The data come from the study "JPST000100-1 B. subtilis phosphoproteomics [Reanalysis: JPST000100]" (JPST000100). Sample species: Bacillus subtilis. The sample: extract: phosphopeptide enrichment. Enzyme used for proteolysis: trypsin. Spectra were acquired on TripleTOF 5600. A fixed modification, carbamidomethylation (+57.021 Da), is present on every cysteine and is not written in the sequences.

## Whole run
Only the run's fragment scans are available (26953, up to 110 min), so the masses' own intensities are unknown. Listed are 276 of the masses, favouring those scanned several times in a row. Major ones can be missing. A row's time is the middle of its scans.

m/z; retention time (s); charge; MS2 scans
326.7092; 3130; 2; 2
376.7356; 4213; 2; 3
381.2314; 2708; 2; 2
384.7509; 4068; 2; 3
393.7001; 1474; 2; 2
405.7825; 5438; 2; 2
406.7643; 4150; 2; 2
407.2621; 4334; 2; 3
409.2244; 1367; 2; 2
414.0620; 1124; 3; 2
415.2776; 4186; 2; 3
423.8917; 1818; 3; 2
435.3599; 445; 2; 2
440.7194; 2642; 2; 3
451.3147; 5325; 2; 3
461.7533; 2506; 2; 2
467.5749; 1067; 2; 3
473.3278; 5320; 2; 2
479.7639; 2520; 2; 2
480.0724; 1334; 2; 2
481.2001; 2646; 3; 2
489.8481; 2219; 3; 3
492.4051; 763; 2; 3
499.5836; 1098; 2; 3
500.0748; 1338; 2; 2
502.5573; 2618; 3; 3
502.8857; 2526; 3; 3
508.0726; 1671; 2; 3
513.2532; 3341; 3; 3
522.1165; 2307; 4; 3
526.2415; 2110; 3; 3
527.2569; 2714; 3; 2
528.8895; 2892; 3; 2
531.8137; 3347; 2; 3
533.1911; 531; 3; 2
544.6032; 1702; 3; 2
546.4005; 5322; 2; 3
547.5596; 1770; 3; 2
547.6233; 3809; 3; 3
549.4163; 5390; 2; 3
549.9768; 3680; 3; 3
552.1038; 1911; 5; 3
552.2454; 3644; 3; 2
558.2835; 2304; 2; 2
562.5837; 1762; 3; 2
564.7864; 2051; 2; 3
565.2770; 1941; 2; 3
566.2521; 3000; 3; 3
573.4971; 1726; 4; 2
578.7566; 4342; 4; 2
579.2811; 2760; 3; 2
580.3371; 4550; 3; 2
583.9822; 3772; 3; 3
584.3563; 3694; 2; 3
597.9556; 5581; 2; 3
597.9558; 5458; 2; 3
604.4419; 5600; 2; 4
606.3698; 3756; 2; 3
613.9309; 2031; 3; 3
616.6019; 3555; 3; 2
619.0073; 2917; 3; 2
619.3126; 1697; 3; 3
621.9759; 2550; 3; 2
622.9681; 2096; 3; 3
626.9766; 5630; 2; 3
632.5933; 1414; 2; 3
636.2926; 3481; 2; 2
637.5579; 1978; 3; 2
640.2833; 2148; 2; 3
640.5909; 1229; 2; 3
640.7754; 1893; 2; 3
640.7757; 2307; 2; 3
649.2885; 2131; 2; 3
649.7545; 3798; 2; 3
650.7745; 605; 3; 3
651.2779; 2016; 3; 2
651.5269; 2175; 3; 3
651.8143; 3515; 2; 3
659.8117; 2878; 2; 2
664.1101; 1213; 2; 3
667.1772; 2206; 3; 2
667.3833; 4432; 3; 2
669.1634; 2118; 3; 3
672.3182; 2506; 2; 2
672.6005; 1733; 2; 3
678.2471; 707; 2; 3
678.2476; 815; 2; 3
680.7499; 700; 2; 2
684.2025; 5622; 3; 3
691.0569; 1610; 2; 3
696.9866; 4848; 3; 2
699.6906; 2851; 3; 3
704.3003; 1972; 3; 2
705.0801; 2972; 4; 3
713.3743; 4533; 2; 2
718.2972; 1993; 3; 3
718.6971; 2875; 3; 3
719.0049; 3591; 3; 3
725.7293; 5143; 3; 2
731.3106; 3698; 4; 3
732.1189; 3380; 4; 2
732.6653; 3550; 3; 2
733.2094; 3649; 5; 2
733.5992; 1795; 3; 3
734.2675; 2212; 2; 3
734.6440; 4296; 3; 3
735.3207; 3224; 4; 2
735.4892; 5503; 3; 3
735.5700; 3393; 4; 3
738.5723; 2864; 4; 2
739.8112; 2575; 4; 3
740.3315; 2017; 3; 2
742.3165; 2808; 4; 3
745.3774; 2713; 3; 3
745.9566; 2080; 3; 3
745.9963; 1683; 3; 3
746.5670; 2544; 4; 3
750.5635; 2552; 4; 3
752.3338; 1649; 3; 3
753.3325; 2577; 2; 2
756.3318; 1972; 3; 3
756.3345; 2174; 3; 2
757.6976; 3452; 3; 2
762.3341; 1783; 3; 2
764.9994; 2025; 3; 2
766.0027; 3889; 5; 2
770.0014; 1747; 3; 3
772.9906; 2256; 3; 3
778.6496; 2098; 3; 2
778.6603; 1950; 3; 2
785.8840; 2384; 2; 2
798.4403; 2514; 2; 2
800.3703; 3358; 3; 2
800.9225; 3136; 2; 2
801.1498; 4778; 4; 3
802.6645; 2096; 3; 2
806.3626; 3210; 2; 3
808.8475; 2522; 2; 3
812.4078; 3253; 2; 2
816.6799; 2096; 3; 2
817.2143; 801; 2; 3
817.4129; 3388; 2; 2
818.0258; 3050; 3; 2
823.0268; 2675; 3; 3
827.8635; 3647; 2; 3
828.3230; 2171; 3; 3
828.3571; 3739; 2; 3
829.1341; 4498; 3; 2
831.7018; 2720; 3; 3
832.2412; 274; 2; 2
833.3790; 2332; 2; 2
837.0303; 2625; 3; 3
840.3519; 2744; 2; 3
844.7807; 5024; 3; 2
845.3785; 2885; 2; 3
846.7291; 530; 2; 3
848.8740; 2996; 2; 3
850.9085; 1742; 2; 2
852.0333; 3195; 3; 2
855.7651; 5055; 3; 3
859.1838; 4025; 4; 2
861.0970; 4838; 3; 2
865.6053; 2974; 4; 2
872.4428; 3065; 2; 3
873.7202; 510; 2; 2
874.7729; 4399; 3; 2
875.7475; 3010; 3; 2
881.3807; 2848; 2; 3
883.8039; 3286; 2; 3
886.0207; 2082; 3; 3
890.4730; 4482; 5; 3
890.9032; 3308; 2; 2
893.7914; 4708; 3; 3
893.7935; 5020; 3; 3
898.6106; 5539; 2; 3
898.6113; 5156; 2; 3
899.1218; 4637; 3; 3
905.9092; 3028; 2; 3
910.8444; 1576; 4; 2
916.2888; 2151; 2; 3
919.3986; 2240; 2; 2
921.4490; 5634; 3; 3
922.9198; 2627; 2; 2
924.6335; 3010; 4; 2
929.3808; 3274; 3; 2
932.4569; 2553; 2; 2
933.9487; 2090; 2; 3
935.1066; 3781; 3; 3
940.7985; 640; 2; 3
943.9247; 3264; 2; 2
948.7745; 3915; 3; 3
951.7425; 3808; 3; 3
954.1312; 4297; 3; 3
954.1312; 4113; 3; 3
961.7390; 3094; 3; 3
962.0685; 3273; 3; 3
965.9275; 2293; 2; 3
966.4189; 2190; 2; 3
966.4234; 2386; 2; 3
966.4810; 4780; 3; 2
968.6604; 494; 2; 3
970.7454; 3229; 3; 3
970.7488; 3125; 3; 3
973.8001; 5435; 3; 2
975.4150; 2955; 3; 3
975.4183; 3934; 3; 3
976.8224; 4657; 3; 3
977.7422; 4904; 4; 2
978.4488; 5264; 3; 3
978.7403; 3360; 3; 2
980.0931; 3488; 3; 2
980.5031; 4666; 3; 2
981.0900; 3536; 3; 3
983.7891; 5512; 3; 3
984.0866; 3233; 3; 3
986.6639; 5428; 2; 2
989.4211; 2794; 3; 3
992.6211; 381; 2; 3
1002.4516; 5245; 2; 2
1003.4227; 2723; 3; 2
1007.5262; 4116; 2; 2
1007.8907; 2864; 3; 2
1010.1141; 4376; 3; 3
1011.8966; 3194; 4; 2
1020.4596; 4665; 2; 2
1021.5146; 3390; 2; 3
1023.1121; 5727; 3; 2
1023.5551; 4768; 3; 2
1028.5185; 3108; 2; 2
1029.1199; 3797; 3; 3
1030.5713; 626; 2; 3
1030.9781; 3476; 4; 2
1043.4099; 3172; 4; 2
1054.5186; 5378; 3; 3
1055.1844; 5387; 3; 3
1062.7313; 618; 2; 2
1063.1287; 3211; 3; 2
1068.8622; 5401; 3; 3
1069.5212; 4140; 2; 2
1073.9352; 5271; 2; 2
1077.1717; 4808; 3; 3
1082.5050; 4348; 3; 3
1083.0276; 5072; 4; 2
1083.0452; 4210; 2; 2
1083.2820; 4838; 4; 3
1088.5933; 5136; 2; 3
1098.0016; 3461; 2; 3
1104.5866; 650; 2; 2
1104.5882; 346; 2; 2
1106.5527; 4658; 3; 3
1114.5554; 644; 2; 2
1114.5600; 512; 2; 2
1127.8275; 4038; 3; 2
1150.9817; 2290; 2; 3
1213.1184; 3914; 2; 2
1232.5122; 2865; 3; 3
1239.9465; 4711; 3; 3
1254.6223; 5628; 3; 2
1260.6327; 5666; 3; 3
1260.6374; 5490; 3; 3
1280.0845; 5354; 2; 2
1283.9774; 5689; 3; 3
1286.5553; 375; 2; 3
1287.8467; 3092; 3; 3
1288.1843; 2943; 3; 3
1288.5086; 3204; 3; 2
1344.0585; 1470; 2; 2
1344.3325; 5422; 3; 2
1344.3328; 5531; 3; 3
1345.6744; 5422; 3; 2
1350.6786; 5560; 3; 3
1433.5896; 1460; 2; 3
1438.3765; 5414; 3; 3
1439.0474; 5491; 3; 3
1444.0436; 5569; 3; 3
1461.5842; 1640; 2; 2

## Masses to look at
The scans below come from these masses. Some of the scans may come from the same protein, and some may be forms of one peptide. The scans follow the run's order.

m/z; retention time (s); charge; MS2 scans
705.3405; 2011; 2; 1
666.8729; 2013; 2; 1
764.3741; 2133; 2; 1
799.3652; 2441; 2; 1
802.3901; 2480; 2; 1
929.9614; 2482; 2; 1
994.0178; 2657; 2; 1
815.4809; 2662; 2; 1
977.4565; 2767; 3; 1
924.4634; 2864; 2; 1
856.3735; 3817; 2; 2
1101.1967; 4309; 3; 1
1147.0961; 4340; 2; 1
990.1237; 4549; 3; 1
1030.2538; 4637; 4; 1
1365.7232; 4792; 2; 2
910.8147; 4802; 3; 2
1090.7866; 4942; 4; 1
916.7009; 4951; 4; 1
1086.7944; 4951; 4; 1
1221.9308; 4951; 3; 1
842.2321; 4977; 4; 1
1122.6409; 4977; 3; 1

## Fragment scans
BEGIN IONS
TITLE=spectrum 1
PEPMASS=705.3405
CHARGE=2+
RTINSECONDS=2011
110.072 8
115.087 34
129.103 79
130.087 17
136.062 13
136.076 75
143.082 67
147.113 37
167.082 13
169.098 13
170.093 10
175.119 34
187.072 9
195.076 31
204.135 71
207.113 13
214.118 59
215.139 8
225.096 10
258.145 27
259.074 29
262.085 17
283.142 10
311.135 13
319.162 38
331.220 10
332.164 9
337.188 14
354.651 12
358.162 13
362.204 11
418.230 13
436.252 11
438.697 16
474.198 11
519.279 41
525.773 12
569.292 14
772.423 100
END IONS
Matches:
  AAAYNM(ox)PGVTVDGK (99%)
Fragment matches:
mz,ion
115.087,a2
129.103,y1-H2O
130.087,y1-NH3
136.076,imm Y
143.082,b2
147.113,y1
204.135,y2
214.118,b3
258.145,internal-GVT
262.085,internal-NM(ox)
319.162,y3
418.230,y4
474.198,b5-NH3
519.279,y5
569.292,internal-PGVTVD
772.423,y8

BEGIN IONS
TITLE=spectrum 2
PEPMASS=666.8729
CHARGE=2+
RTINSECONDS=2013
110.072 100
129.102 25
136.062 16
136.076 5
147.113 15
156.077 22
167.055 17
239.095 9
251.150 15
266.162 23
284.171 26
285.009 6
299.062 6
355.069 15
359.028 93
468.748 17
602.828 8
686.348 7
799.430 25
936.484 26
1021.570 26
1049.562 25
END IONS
Matches:
  SLREEALHLHK (99%)
Fragment matches:
mz,ion
110.072,imm H
129.102,y1-H2O
147.113,y1
251.150,internal-LH
266.162,y2-H2O
284.171,y2
468.748,b8 2+
686.348,b6
799.430,b7
936.484,b8
1049.562,b9

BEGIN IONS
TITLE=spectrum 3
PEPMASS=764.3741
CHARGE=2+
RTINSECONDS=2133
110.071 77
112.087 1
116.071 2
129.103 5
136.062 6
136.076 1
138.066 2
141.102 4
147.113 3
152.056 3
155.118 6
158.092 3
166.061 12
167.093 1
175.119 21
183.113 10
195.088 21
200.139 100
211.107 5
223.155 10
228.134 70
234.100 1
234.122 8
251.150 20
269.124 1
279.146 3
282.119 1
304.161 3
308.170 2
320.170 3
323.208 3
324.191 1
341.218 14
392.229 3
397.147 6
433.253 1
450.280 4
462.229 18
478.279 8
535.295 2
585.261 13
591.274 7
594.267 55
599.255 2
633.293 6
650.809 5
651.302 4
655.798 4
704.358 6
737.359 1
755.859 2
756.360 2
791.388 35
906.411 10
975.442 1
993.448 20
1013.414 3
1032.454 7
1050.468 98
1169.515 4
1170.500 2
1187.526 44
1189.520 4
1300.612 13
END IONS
Matches:
  NIIHGSDSLESAER (99%)
Fragment matches:
mz,ion
110.071,imm H
112.087,imm R-NH3
158.092,y1-NH3
167.093,internal-HG-CO
175.119,y1
195.088,internal-HG
200.139,a2
211.107,b2-NH3
223.155,internal-IH-CO
228.134,b2
251.150,internal-IH
282.119,internal-HGS
304.161,y2
308.170,internal-IHG
323.208,b3-H2O
324.191,b3-NH3
341.218,b3
397.147,internal-HGSD
450.280,a4
462.229,y4
478.279,b4
535.295,b5
585.261,y11-H2O 2+
591.274,y5
594.267,y11 2+
650.809,y12 2+
704.358,y6
737.359,b7
755.859,p-NH3 2+
756.360,p-NH3 2+ 13C
791.388,y7
906.411,y8
975.442,y9-H2O
993.448,y9
1032.454,y10-H2O
1050.468,y10
1169.515,y11-H2O
1170.500,y11-NH3
1187.526,y11
1300.612,y12

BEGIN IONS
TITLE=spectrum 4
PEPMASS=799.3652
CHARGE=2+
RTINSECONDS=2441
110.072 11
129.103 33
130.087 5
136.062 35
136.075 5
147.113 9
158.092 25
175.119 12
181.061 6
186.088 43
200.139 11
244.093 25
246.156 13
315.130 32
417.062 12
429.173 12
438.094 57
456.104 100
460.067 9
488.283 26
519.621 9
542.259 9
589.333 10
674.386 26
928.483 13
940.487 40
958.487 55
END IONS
Matches:
  NAENISS(ph)QSVEIAR (60%)
  NAENIS(ph)SQSVEIAR (35%)
Positional isomers that this scan does not fully resolve.
Fragment matches under the best match:
mz,ion
158.092,a2
175.119,y1
186.088,b2
246.156,y2
315.130,b3
429.173,b4
488.283,y4
542.259,b5
674.386,y6
958.487,y9-H3PO4

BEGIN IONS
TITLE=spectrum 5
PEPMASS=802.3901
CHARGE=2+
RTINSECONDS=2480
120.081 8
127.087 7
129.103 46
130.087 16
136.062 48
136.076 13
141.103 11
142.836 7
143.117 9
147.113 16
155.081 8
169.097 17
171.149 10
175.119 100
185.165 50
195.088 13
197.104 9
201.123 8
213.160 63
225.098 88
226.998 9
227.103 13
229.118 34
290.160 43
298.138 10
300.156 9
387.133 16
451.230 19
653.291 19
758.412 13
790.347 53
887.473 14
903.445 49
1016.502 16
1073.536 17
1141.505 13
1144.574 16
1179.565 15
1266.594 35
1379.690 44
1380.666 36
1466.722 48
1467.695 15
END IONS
Matches:
  HSLSYEEQQLVDR (99%)
Fragment matches:
mz,ion
136.076,imm Y
175.119,y1
197.104,a2
225.098,b2
758.412,y6
887.473,y7
1016.502,y8
1179.565,y9
1266.594,y10
1379.690,y11
1466.722,y12

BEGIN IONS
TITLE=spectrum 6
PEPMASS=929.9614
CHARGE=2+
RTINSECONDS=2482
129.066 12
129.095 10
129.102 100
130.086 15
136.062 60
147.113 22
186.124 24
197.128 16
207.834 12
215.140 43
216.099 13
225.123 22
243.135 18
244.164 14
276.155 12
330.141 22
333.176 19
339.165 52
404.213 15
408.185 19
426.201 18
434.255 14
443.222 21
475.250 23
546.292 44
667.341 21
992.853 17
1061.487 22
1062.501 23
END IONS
Matches:
  EINSQLLNGQSEAAAGKE (90%)
Fragment matches:
mz,ion
129.066,internal-AG
186.124,internal-GK
215.140,a2
216.099,internal-SQ
225.123,b2-H2O
243.135,b2
276.155,y2
330.141,internal-NSQ
333.176,y3
339.165,b3-H2O
404.213,y4
426.201,b4-H2O
443.222,internal-INSQ
475.250,y5
546.292,y6
667.341,b6-H2O
1061.487,y11

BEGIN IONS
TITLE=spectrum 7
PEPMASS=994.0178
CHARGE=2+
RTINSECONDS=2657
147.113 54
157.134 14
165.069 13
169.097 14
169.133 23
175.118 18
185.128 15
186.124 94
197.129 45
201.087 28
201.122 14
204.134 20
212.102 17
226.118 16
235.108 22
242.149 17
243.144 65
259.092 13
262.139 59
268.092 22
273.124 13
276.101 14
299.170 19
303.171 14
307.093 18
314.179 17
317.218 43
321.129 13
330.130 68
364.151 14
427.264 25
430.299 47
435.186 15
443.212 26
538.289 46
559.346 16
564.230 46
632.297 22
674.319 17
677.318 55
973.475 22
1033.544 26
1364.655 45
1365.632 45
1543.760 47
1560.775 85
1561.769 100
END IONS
Matches:
  LAGGKPVYVEGLEENHFK (90%)
Fragment matches:
mz,ion
147.113,y1
157.134,a2
185.128,b2
242.149,b3
243.144,internal-GGK
299.170,b4
427.264,b5
674.319,y5
973.475,y8
1364.655,y11
1543.760,y13-NH3
1560.775,y13
1561.769,y13 13C

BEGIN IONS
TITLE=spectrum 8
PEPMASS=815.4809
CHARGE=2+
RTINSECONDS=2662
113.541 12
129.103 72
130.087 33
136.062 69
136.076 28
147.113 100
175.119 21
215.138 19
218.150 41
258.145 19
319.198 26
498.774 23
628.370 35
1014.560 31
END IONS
Matches:
  RVSALTPSTTLAITAK (90%)
Fragment matches:
mz,ion
129.103,y1-H2O
130.087,y1-NH3
147.113,y1
215.138,internal-LT
218.150,y2
258.145,internal-VSA
319.198,y3
498.774,b10-H2O 2+
1014.560,b10

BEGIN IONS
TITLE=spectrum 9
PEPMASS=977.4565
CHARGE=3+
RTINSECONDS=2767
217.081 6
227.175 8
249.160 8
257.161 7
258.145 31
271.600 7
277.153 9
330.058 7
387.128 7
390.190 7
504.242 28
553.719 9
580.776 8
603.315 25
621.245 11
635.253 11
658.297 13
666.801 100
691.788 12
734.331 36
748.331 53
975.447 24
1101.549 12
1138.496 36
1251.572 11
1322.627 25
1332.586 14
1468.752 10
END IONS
Matches:
  IINQSNHHSEGDYIALYDEQVNDQK (90%)
Fragment matches:
mz,ion
217.081,internal-SE
227.175,b2
249.160,internal-YI-CO
257.161,y2-H2O
258.145,y2-NH3
277.153,internal-YI
504.242,y4
580.776,b10 2+
603.315,y5
658.297,b12-NH3 2+
666.801,b12 2+
748.331,b13 2+
975.447,y8
1138.496,y9
1251.572,y10
1322.627,y11
1332.586,b12

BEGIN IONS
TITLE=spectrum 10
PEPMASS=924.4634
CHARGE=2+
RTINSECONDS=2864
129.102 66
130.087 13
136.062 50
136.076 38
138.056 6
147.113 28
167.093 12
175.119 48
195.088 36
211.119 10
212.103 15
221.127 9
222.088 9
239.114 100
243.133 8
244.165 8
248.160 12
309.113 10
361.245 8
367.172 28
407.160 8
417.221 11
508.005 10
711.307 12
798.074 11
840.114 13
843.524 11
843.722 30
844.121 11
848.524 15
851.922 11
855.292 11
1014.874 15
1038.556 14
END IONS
Matches:
  THQSQEVISAYQDLTK (90%)
Fragment matches:
mz,ion
129.102,y1-H2O
130.087,y1-NH3
136.076,imm Y
147.113,y1
211.119,a2
239.114,b2
248.160,y2
361.245,y3
367.172,b3
711.307,b6
1038.556,y9

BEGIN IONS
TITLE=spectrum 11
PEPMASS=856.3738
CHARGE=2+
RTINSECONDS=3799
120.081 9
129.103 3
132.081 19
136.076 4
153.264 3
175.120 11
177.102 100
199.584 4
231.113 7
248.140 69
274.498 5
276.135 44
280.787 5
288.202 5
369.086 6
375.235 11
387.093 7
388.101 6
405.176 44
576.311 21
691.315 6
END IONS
Matches: no peptide assigned

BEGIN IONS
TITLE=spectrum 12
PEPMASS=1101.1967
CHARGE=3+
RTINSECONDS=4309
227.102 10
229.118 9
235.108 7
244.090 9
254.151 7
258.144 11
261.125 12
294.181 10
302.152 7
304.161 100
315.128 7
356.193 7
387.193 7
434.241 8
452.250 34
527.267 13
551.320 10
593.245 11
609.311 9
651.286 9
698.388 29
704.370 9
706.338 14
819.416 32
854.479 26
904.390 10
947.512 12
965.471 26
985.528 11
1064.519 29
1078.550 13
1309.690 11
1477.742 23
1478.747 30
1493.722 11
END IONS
Matches:
  TLDGWYALHDFRTMDWASWKLLSSDER picked at isotope +2 (90%)
Fragment matches:
mz,ion
304.161,y2
387.193,b4
593.245,y5
706.338,y6
819.416,y7
947.512,y8
1064.519,y17 2+
1477.742,y12
1478.747,y12 13C

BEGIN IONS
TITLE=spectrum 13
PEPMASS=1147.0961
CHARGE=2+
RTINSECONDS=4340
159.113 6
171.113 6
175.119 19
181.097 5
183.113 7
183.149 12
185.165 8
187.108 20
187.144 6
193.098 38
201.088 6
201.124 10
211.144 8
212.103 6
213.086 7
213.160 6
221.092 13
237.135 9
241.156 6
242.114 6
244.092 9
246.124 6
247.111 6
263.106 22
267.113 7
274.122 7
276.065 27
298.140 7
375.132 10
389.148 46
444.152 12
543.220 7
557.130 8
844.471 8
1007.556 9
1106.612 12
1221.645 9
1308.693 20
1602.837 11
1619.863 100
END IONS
Matches:
  SVICDVPTLSDVYTINEVLR (90%)
Fragment matches:
mz,ion
159.113,a2
175.119,y1
187.108,b2
375.132,internal-CDV
389.148,internal-ICD
1007.556,y8
1106.612,y9
1221.645,y10
1308.693,y11
1602.837,y14-NH3
1619.863,y14

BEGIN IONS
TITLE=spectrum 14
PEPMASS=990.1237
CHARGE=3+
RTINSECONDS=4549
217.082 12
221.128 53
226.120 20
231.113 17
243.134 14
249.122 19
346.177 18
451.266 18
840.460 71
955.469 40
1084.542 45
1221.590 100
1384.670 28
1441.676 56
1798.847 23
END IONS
Matches:
  FTDSDLSYLQDELGYHEDFIEYLR (90%)
Fragment matches:
mz,ion
217.082,internal-TD
221.128,a2
231.113,b2-H2O
243.134,internal-EL
249.122,b2
451.266,y3
840.460,y6
955.469,y7
1084.542,y8
1221.590,y9
1384.670,y10
1441.676,y11
1798.847,y14

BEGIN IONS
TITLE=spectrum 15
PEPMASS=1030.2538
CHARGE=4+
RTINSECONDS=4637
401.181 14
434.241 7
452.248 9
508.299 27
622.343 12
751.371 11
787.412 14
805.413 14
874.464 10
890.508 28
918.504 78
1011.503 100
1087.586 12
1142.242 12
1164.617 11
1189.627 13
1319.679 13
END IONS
Matches:
  SRLAEFTIPAYSYVSVVELSNYLASGDGDPYENPHVR picked at isotope +2 (30%)
  SRLAEFTIPAYSYVSVVELSN(deam)YLASGDGDPYENPHVR picked at isotope +1 (30%)
  another sequence or form (40%)
The extra dalton could be deamidation or an isotope peak.
Fragment matches under the best match:
mz,ion
508.299,y4
622.343,y5
787.412,b7-H2O
805.413,b7
890.508,a8
918.504,b8
1011.503,y8
1319.679,b12-NH3

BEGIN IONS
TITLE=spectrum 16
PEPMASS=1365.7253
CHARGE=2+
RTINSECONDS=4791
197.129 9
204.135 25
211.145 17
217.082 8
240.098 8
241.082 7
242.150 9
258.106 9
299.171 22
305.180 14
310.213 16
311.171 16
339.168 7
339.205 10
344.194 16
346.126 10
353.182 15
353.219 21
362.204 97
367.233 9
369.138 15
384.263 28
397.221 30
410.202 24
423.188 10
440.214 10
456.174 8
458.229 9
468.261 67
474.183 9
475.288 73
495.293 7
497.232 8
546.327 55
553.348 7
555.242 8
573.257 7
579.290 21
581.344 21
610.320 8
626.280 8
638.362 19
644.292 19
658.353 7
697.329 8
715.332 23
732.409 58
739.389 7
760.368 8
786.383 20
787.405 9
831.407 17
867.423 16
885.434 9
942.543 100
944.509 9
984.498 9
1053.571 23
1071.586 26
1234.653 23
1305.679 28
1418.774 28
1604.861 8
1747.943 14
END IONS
Matches:
  GLAGLSEEQVAASVIAYEPIWAIGTGK (99%)
Fragment matches:
mz,ion
204.135,y2
211.145,internal-PI
217.082,internal-SE
240.098,internal-EQ-H2O
242.150,b3
258.106,internal-EQ
299.171,b4
305.180,y3
344.194,y4-H2O
346.126,internal-SEE
362.204,y4
397.221,internal-PIW
468.261,internal-PIWA
474.183,internal-SEEQ
475.288,y5
546.327,y6
581.344,internal-PIWAI
610.320,b7-H2O
732.409,y7
867.423,b9-H2O
885.434,b9
942.543,y9
984.498,b10
1053.571,y10-H2O
1071.586,y10
1234.653,y11
1305.679,y12
1418.774,y13
1604.861,y15

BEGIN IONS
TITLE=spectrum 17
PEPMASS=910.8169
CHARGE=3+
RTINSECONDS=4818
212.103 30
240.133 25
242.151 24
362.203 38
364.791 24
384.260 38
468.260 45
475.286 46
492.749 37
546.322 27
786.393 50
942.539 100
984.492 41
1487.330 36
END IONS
Same neutral mass as scan 16, at another charge and at about the same time. The peaks in common include scan 16's b3, b10, y4, y5, y6 and y9.
Matches:
  GLAGLSEEQVAASVIAYEPIWAIGTGK (60%)
  another sequence or form (40%)
Fragment matches:
mz,ion
242.151,b3
362.203,y4
468.260,internal-PIWA
475.286,y5
546.322,y6
942.539,y9
984.492,b10

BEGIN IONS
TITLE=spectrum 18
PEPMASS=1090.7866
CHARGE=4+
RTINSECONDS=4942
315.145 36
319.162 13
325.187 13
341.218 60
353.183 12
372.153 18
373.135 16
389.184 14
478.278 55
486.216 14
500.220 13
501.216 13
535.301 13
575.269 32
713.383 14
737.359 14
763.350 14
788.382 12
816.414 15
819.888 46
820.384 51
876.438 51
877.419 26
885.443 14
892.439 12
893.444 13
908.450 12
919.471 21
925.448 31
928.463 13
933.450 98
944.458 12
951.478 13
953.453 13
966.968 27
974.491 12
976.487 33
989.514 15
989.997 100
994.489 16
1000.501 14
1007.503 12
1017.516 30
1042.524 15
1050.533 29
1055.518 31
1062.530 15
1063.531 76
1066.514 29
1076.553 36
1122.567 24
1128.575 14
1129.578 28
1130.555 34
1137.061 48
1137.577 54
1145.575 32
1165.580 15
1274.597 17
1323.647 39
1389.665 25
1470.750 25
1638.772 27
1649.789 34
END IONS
Relative to scan 3, this peptide measures about 2832.38 Da heavier. Recurring here: that scan's b3, b4, b5 and b7.
Matches:
  NIIHGSDSLESAEREINIFFKNEELVSYQQLM(ox)AGWIY (90%)
Fragment matches:
mz,ion
315.145,internal-AGW
341.218,b3
373.135,internal-NEE
389.184,internal-QLM(ox)
478.278,b4
535.301,b5
737.359,b7
819.888,b15 2+
820.384,b15 2+ 13C
876.438,b16 2+
919.471,b9-H2O
933.450,b17 2+
989.997,b18 2+
1063.531,b19 2+
1066.514,b10
1137.061,b20 2+
1638.772,b15

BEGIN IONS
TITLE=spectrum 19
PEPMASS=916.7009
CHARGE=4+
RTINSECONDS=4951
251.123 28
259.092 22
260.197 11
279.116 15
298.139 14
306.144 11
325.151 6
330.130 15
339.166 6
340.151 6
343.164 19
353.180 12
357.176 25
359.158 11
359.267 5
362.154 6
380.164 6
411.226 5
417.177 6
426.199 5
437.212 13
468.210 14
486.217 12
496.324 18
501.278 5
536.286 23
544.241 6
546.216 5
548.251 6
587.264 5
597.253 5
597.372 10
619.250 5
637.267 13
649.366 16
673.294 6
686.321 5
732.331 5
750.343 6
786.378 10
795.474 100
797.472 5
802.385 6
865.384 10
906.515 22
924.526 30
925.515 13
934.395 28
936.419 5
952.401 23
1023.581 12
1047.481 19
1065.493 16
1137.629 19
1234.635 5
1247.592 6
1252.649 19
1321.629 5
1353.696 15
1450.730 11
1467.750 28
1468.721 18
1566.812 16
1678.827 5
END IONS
Matches:
  MFTEQLDSIISFAEELNEVNTDNVEPTTHVLK (99%)
Fragment matches:
mz,ion
251.123,a2
259.092,internal-EE
260.197,y2
279.116,b2
306.144,internal-SFA
325.151,internal-NEV-H2O
330.130,internal-AEE
343.164,internal-NEV
357.176,internal-QLD
359.158,internal-TEQ
359.267,y3
362.154,b3-H2O
380.164,b3
437.212,internal-PTTH
486.217,internal-EQLD
496.324,y4
536.286,internal-PTTHV
597.372,y5
619.250,b5-H2O
637.267,b5
649.366,internal-PTTHVL
732.331,b6-H2O
750.343,b6
795.474,y7
865.384,b7
906.515,y8-H2O
924.526,y8
934.395,b8-H2O
952.401,b8
1023.581,y9
1047.481,b9-H2O
1065.493,b9
1137.629,y10
1234.635,y11-H2O
1247.592,b11-H2O
1252.649,y11
1353.696,y12
1450.730,y13-NH3
1467.750,y13
1566.812,y14
1678.827,y15-NH3

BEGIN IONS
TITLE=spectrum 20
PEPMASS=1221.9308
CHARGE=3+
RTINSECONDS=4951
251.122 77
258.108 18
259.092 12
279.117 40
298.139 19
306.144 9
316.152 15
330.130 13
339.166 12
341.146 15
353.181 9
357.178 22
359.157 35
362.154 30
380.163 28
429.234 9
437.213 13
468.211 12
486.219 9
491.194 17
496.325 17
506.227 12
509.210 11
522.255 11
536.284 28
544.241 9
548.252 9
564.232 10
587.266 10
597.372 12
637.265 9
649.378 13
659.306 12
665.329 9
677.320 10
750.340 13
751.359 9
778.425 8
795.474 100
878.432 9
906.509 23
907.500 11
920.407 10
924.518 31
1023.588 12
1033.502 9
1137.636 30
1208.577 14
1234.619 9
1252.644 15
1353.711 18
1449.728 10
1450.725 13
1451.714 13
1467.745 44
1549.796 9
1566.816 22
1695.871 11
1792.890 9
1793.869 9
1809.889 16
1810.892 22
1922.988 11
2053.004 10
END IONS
The same neutral mass as scan 19, at another charge and at about the same time. Shared peaks include that scan's y7, y8, y9, y10, y11, y12, y13 and y14.
Matches:
  MFTEQLDSIISFAEELNEVNTDNVEPTTHVLK (99%)
Fragment matches:
mz,ion
251.122,a2
258.108,internal-EQ
259.092,internal-EE
279.117,b2
298.139,internal-LDS-H2O
306.144,internal-SFA
316.152,internal-LDS
330.130,internal-AEE
341.146,internal-TEQ-H2O
357.178,internal-QLD
359.157,internal-TEQ
362.154,b3-H2O
380.163,b3
429.234,internal-LDSI
437.213,internal-PTTH
486.219,internal-EQLD
491.194,b4-H2O
496.325,y4
506.227,internal-FTEQ
509.210,b4
536.284,internal-PTTHV
597.372,y5
637.265,b5
750.340,b6
795.474,y7
906.509,y8-H2O
907.500,y8-NH3
924.518,y8
1023.588,y9
1137.636,y10
1252.644,y11
1353.711,y12
1449.728,y13-H2O
1450.725,y13-NH3
1467.745,y13
1549.796,y14-NH3
1566.816,y14
1695.871,y15
1792.890,y16-NH3
1809.889,y16
1810.892,y16 13C
1922.988,y17

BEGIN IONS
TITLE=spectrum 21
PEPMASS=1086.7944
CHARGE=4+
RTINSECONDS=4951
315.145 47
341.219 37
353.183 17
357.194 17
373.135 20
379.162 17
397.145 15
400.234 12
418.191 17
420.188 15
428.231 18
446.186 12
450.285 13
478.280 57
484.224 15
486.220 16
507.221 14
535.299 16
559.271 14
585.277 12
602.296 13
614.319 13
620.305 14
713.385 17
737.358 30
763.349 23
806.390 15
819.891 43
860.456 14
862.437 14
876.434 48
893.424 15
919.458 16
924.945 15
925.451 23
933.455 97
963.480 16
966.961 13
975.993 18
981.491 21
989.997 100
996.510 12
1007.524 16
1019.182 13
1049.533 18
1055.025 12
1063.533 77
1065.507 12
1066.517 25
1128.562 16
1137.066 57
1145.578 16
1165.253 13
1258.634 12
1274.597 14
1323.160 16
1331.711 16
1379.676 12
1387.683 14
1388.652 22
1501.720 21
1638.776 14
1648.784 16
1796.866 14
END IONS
Against scan 18, this peptide measures about 15.97 Da lighter. Shared peaks include scan 18's b10, b15, b15 2+, b16 2+, b17 2+, b18 2+, b19 2+ and b20 2+.
Matches:
  NIIHGSDSLESAEREINIFFKNEELVSYQQLMAGWIY (90%)
Fragment matches:
mz,ion
315.145,internal-AGW
341.219,b3
357.194,internal-GWI
373.135,internal-NEE
379.162,internal-SYQ
397.145,internal-HGSD
420.188,internal-YQQ
428.231,internal-AGWI
446.186,internal-MAGW
450.285,a4
478.280,b4
486.220,internal-NEEL
507.221,internal-SYQQ
535.299,b5
737.358,b7
819.891,b15 2+
876.434,b16 2+
919.458,b9-H2O
924.945,b17-NH3 2+
925.451,b17-NH3 2+ 13C
933.455,b17 2+
981.491,y8
989.997,b18 2+
1055.025,b19-NH3 2+
1063.533,b19 2+
1066.517,b10
1128.562,b20-NH3 2+
1137.066,b20 2+
1638.776,b15

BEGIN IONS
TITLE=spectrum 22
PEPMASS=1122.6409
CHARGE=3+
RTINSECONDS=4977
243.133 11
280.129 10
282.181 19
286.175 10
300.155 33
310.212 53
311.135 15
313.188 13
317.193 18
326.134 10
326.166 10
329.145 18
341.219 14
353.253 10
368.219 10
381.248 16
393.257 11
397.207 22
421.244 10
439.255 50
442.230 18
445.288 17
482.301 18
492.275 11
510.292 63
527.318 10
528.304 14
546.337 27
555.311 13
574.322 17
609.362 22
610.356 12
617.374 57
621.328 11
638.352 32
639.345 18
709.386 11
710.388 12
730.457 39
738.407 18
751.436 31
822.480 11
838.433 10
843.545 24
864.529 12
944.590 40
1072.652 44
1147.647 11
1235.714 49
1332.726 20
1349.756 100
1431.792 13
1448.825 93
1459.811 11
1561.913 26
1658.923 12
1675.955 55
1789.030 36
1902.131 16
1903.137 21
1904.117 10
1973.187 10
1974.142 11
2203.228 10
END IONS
Matches:
  VEAPLVEAQLIETALLNIVNYQTLIATKAAR (99%)
Fragment matches:
mz,ion
243.133,internal-IE
282.181,internal-APL
286.175,internal-TAL
300.155,b3
310.212,internal-PLV
311.135,internal-EAQ-H2O
313.188,internal-AQL
317.193,y3
329.145,internal-EAQ
341.219,internal-LLN
381.248,internal-APLV
397.207,b4
439.255,internal-PLVE
442.230,internal-EAQL
445.288,y4
482.301,a5
492.275,b5-H2O
510.292,b5
546.337,y5
609.362,b6
617.374,y6
638.352,internal-PLVEAQ
730.457,y7
738.407,b7
843.545,y8
944.590,y9
1072.652,y10
1235.714,y11
1332.726,y12-NH3
1349.756,y12
1431.792,y13-NH3
1448.825,y13
1561.913,y14
1658.923,y15-NH3
1675.955,y15
1789.030,y16
1902.131,y17
1903.137,y17 13C
2203.228,y20

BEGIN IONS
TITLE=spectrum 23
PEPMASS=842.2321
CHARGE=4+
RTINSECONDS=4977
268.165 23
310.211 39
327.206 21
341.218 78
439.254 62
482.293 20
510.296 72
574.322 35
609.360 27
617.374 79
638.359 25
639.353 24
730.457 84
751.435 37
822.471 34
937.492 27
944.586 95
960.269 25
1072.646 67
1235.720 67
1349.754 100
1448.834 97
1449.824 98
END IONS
The same neutral mass as scan 22, at another charge and at about the same time. Shared peaks include scan 22's b6, y6, y7, y9, y10, y11, y12 and y13.
Matches:
  VEAPLVEAQLIETALLNIVNYQTLIATKAAR (90%)
Fragment matches:
mz,ion
310.211,internal-PLV
327.206,internal-NIV
341.218,internal-LLN
439.254,internal-PLVE
510.296,b5
609.360,b6
617.374,y6
730.457,y7
937.492,b9
944.586,y9
1072.646,y10
1235.720,y11
1349.754,y12
1448.834,y13

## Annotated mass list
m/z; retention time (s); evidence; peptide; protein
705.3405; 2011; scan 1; AAAYNM(ox)PGVTVDGK; acoA
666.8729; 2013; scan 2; SLREEALHLHK; ytsJ
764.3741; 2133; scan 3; NIIHGSDSLESAER; ndk
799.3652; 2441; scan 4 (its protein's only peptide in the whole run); NAENISS(ph)QSVEIAR (site uncertain); yceH (rests on one peptide)
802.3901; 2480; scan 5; HSLSYEEQQLVDR; htpX
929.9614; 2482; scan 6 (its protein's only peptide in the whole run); EINSQLLNGQSEAAAGKE; aimA (rests on one peptide)
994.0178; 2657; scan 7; LAGGKPVYVEGLEENHFK; aspB
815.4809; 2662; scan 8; RVSALTPSTTLAITAK; aspB
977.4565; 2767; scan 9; IINQSNHHSEGDYIALYDEQVNDQK; pncB
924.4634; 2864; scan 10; THQSQEVISAYQDLTK; lysS
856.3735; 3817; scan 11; unassigned; -
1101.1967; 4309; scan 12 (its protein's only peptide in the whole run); TLDGWYALHDFRTMDWASWKLLSSDER picked at isotope +2; chdC (rests on one peptide)
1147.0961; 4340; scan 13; SVICDVPTLSDVYTINEVLR; murAA
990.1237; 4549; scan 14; FTDSDLSYLQDELGYHEDFIEYLR; pncB
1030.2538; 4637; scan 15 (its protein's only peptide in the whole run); SRLAEFTIPAYSYVSVVELSNYLASGDGDPYENPHVR picked at isotope +2 (only a guess); chdC, if the peptide is right (rests on one peptide)
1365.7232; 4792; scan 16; GLAGLSEEQVAASVIAYEPIWAIGTGK; tpiA
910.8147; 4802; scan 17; GLAGLSEEQVAASVIAYEPIWAIGTGK (uncertain); tpiA, if the peptide is right
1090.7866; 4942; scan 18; NIIHGSDSLESAEREINIFFKNEELVSYQQLM(ox)AGWIY; ndk
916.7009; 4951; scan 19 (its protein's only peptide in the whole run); MFTEQLDSIISFAEELNEVNTDNVEPTTHVLK; gatC (rests on one peptide)
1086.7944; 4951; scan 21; NIIHGSDSLESAEREINIFFKNEELVSYQQLMAGWIY; ndk
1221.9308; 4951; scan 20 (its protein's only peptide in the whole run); MFTEQLDSIISFAEELNEVNTDNVEPTTHVLK; gatC (rests on one peptide)
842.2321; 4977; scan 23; VEAPLVEAQLIETALLNIVNYQTLIATKAAR; pncB
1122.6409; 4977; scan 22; VEAPLVEAQLIETALLNIVNYQTLIATKAAR; pncB

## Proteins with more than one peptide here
- Scans 3, 18 and 21: 2 peptides of Nucleoside diphosphate kinase (ndk, P31103). These scans cover residues 113-149 of its 149 residues.
- Scans 7 and 8: 2 peptides of Aspartate aminotransferase (aspB, P53001). These scans cover residues 6-21 and 133-150 of its 393 residues.
- Scans 9, 14, 22 and 23: 3 peptides of Nicotinate phosphoribosyltransferase (pncB, O32090). These scans cover residues 69-92, 118-148 and 368-392 of its 490 residues.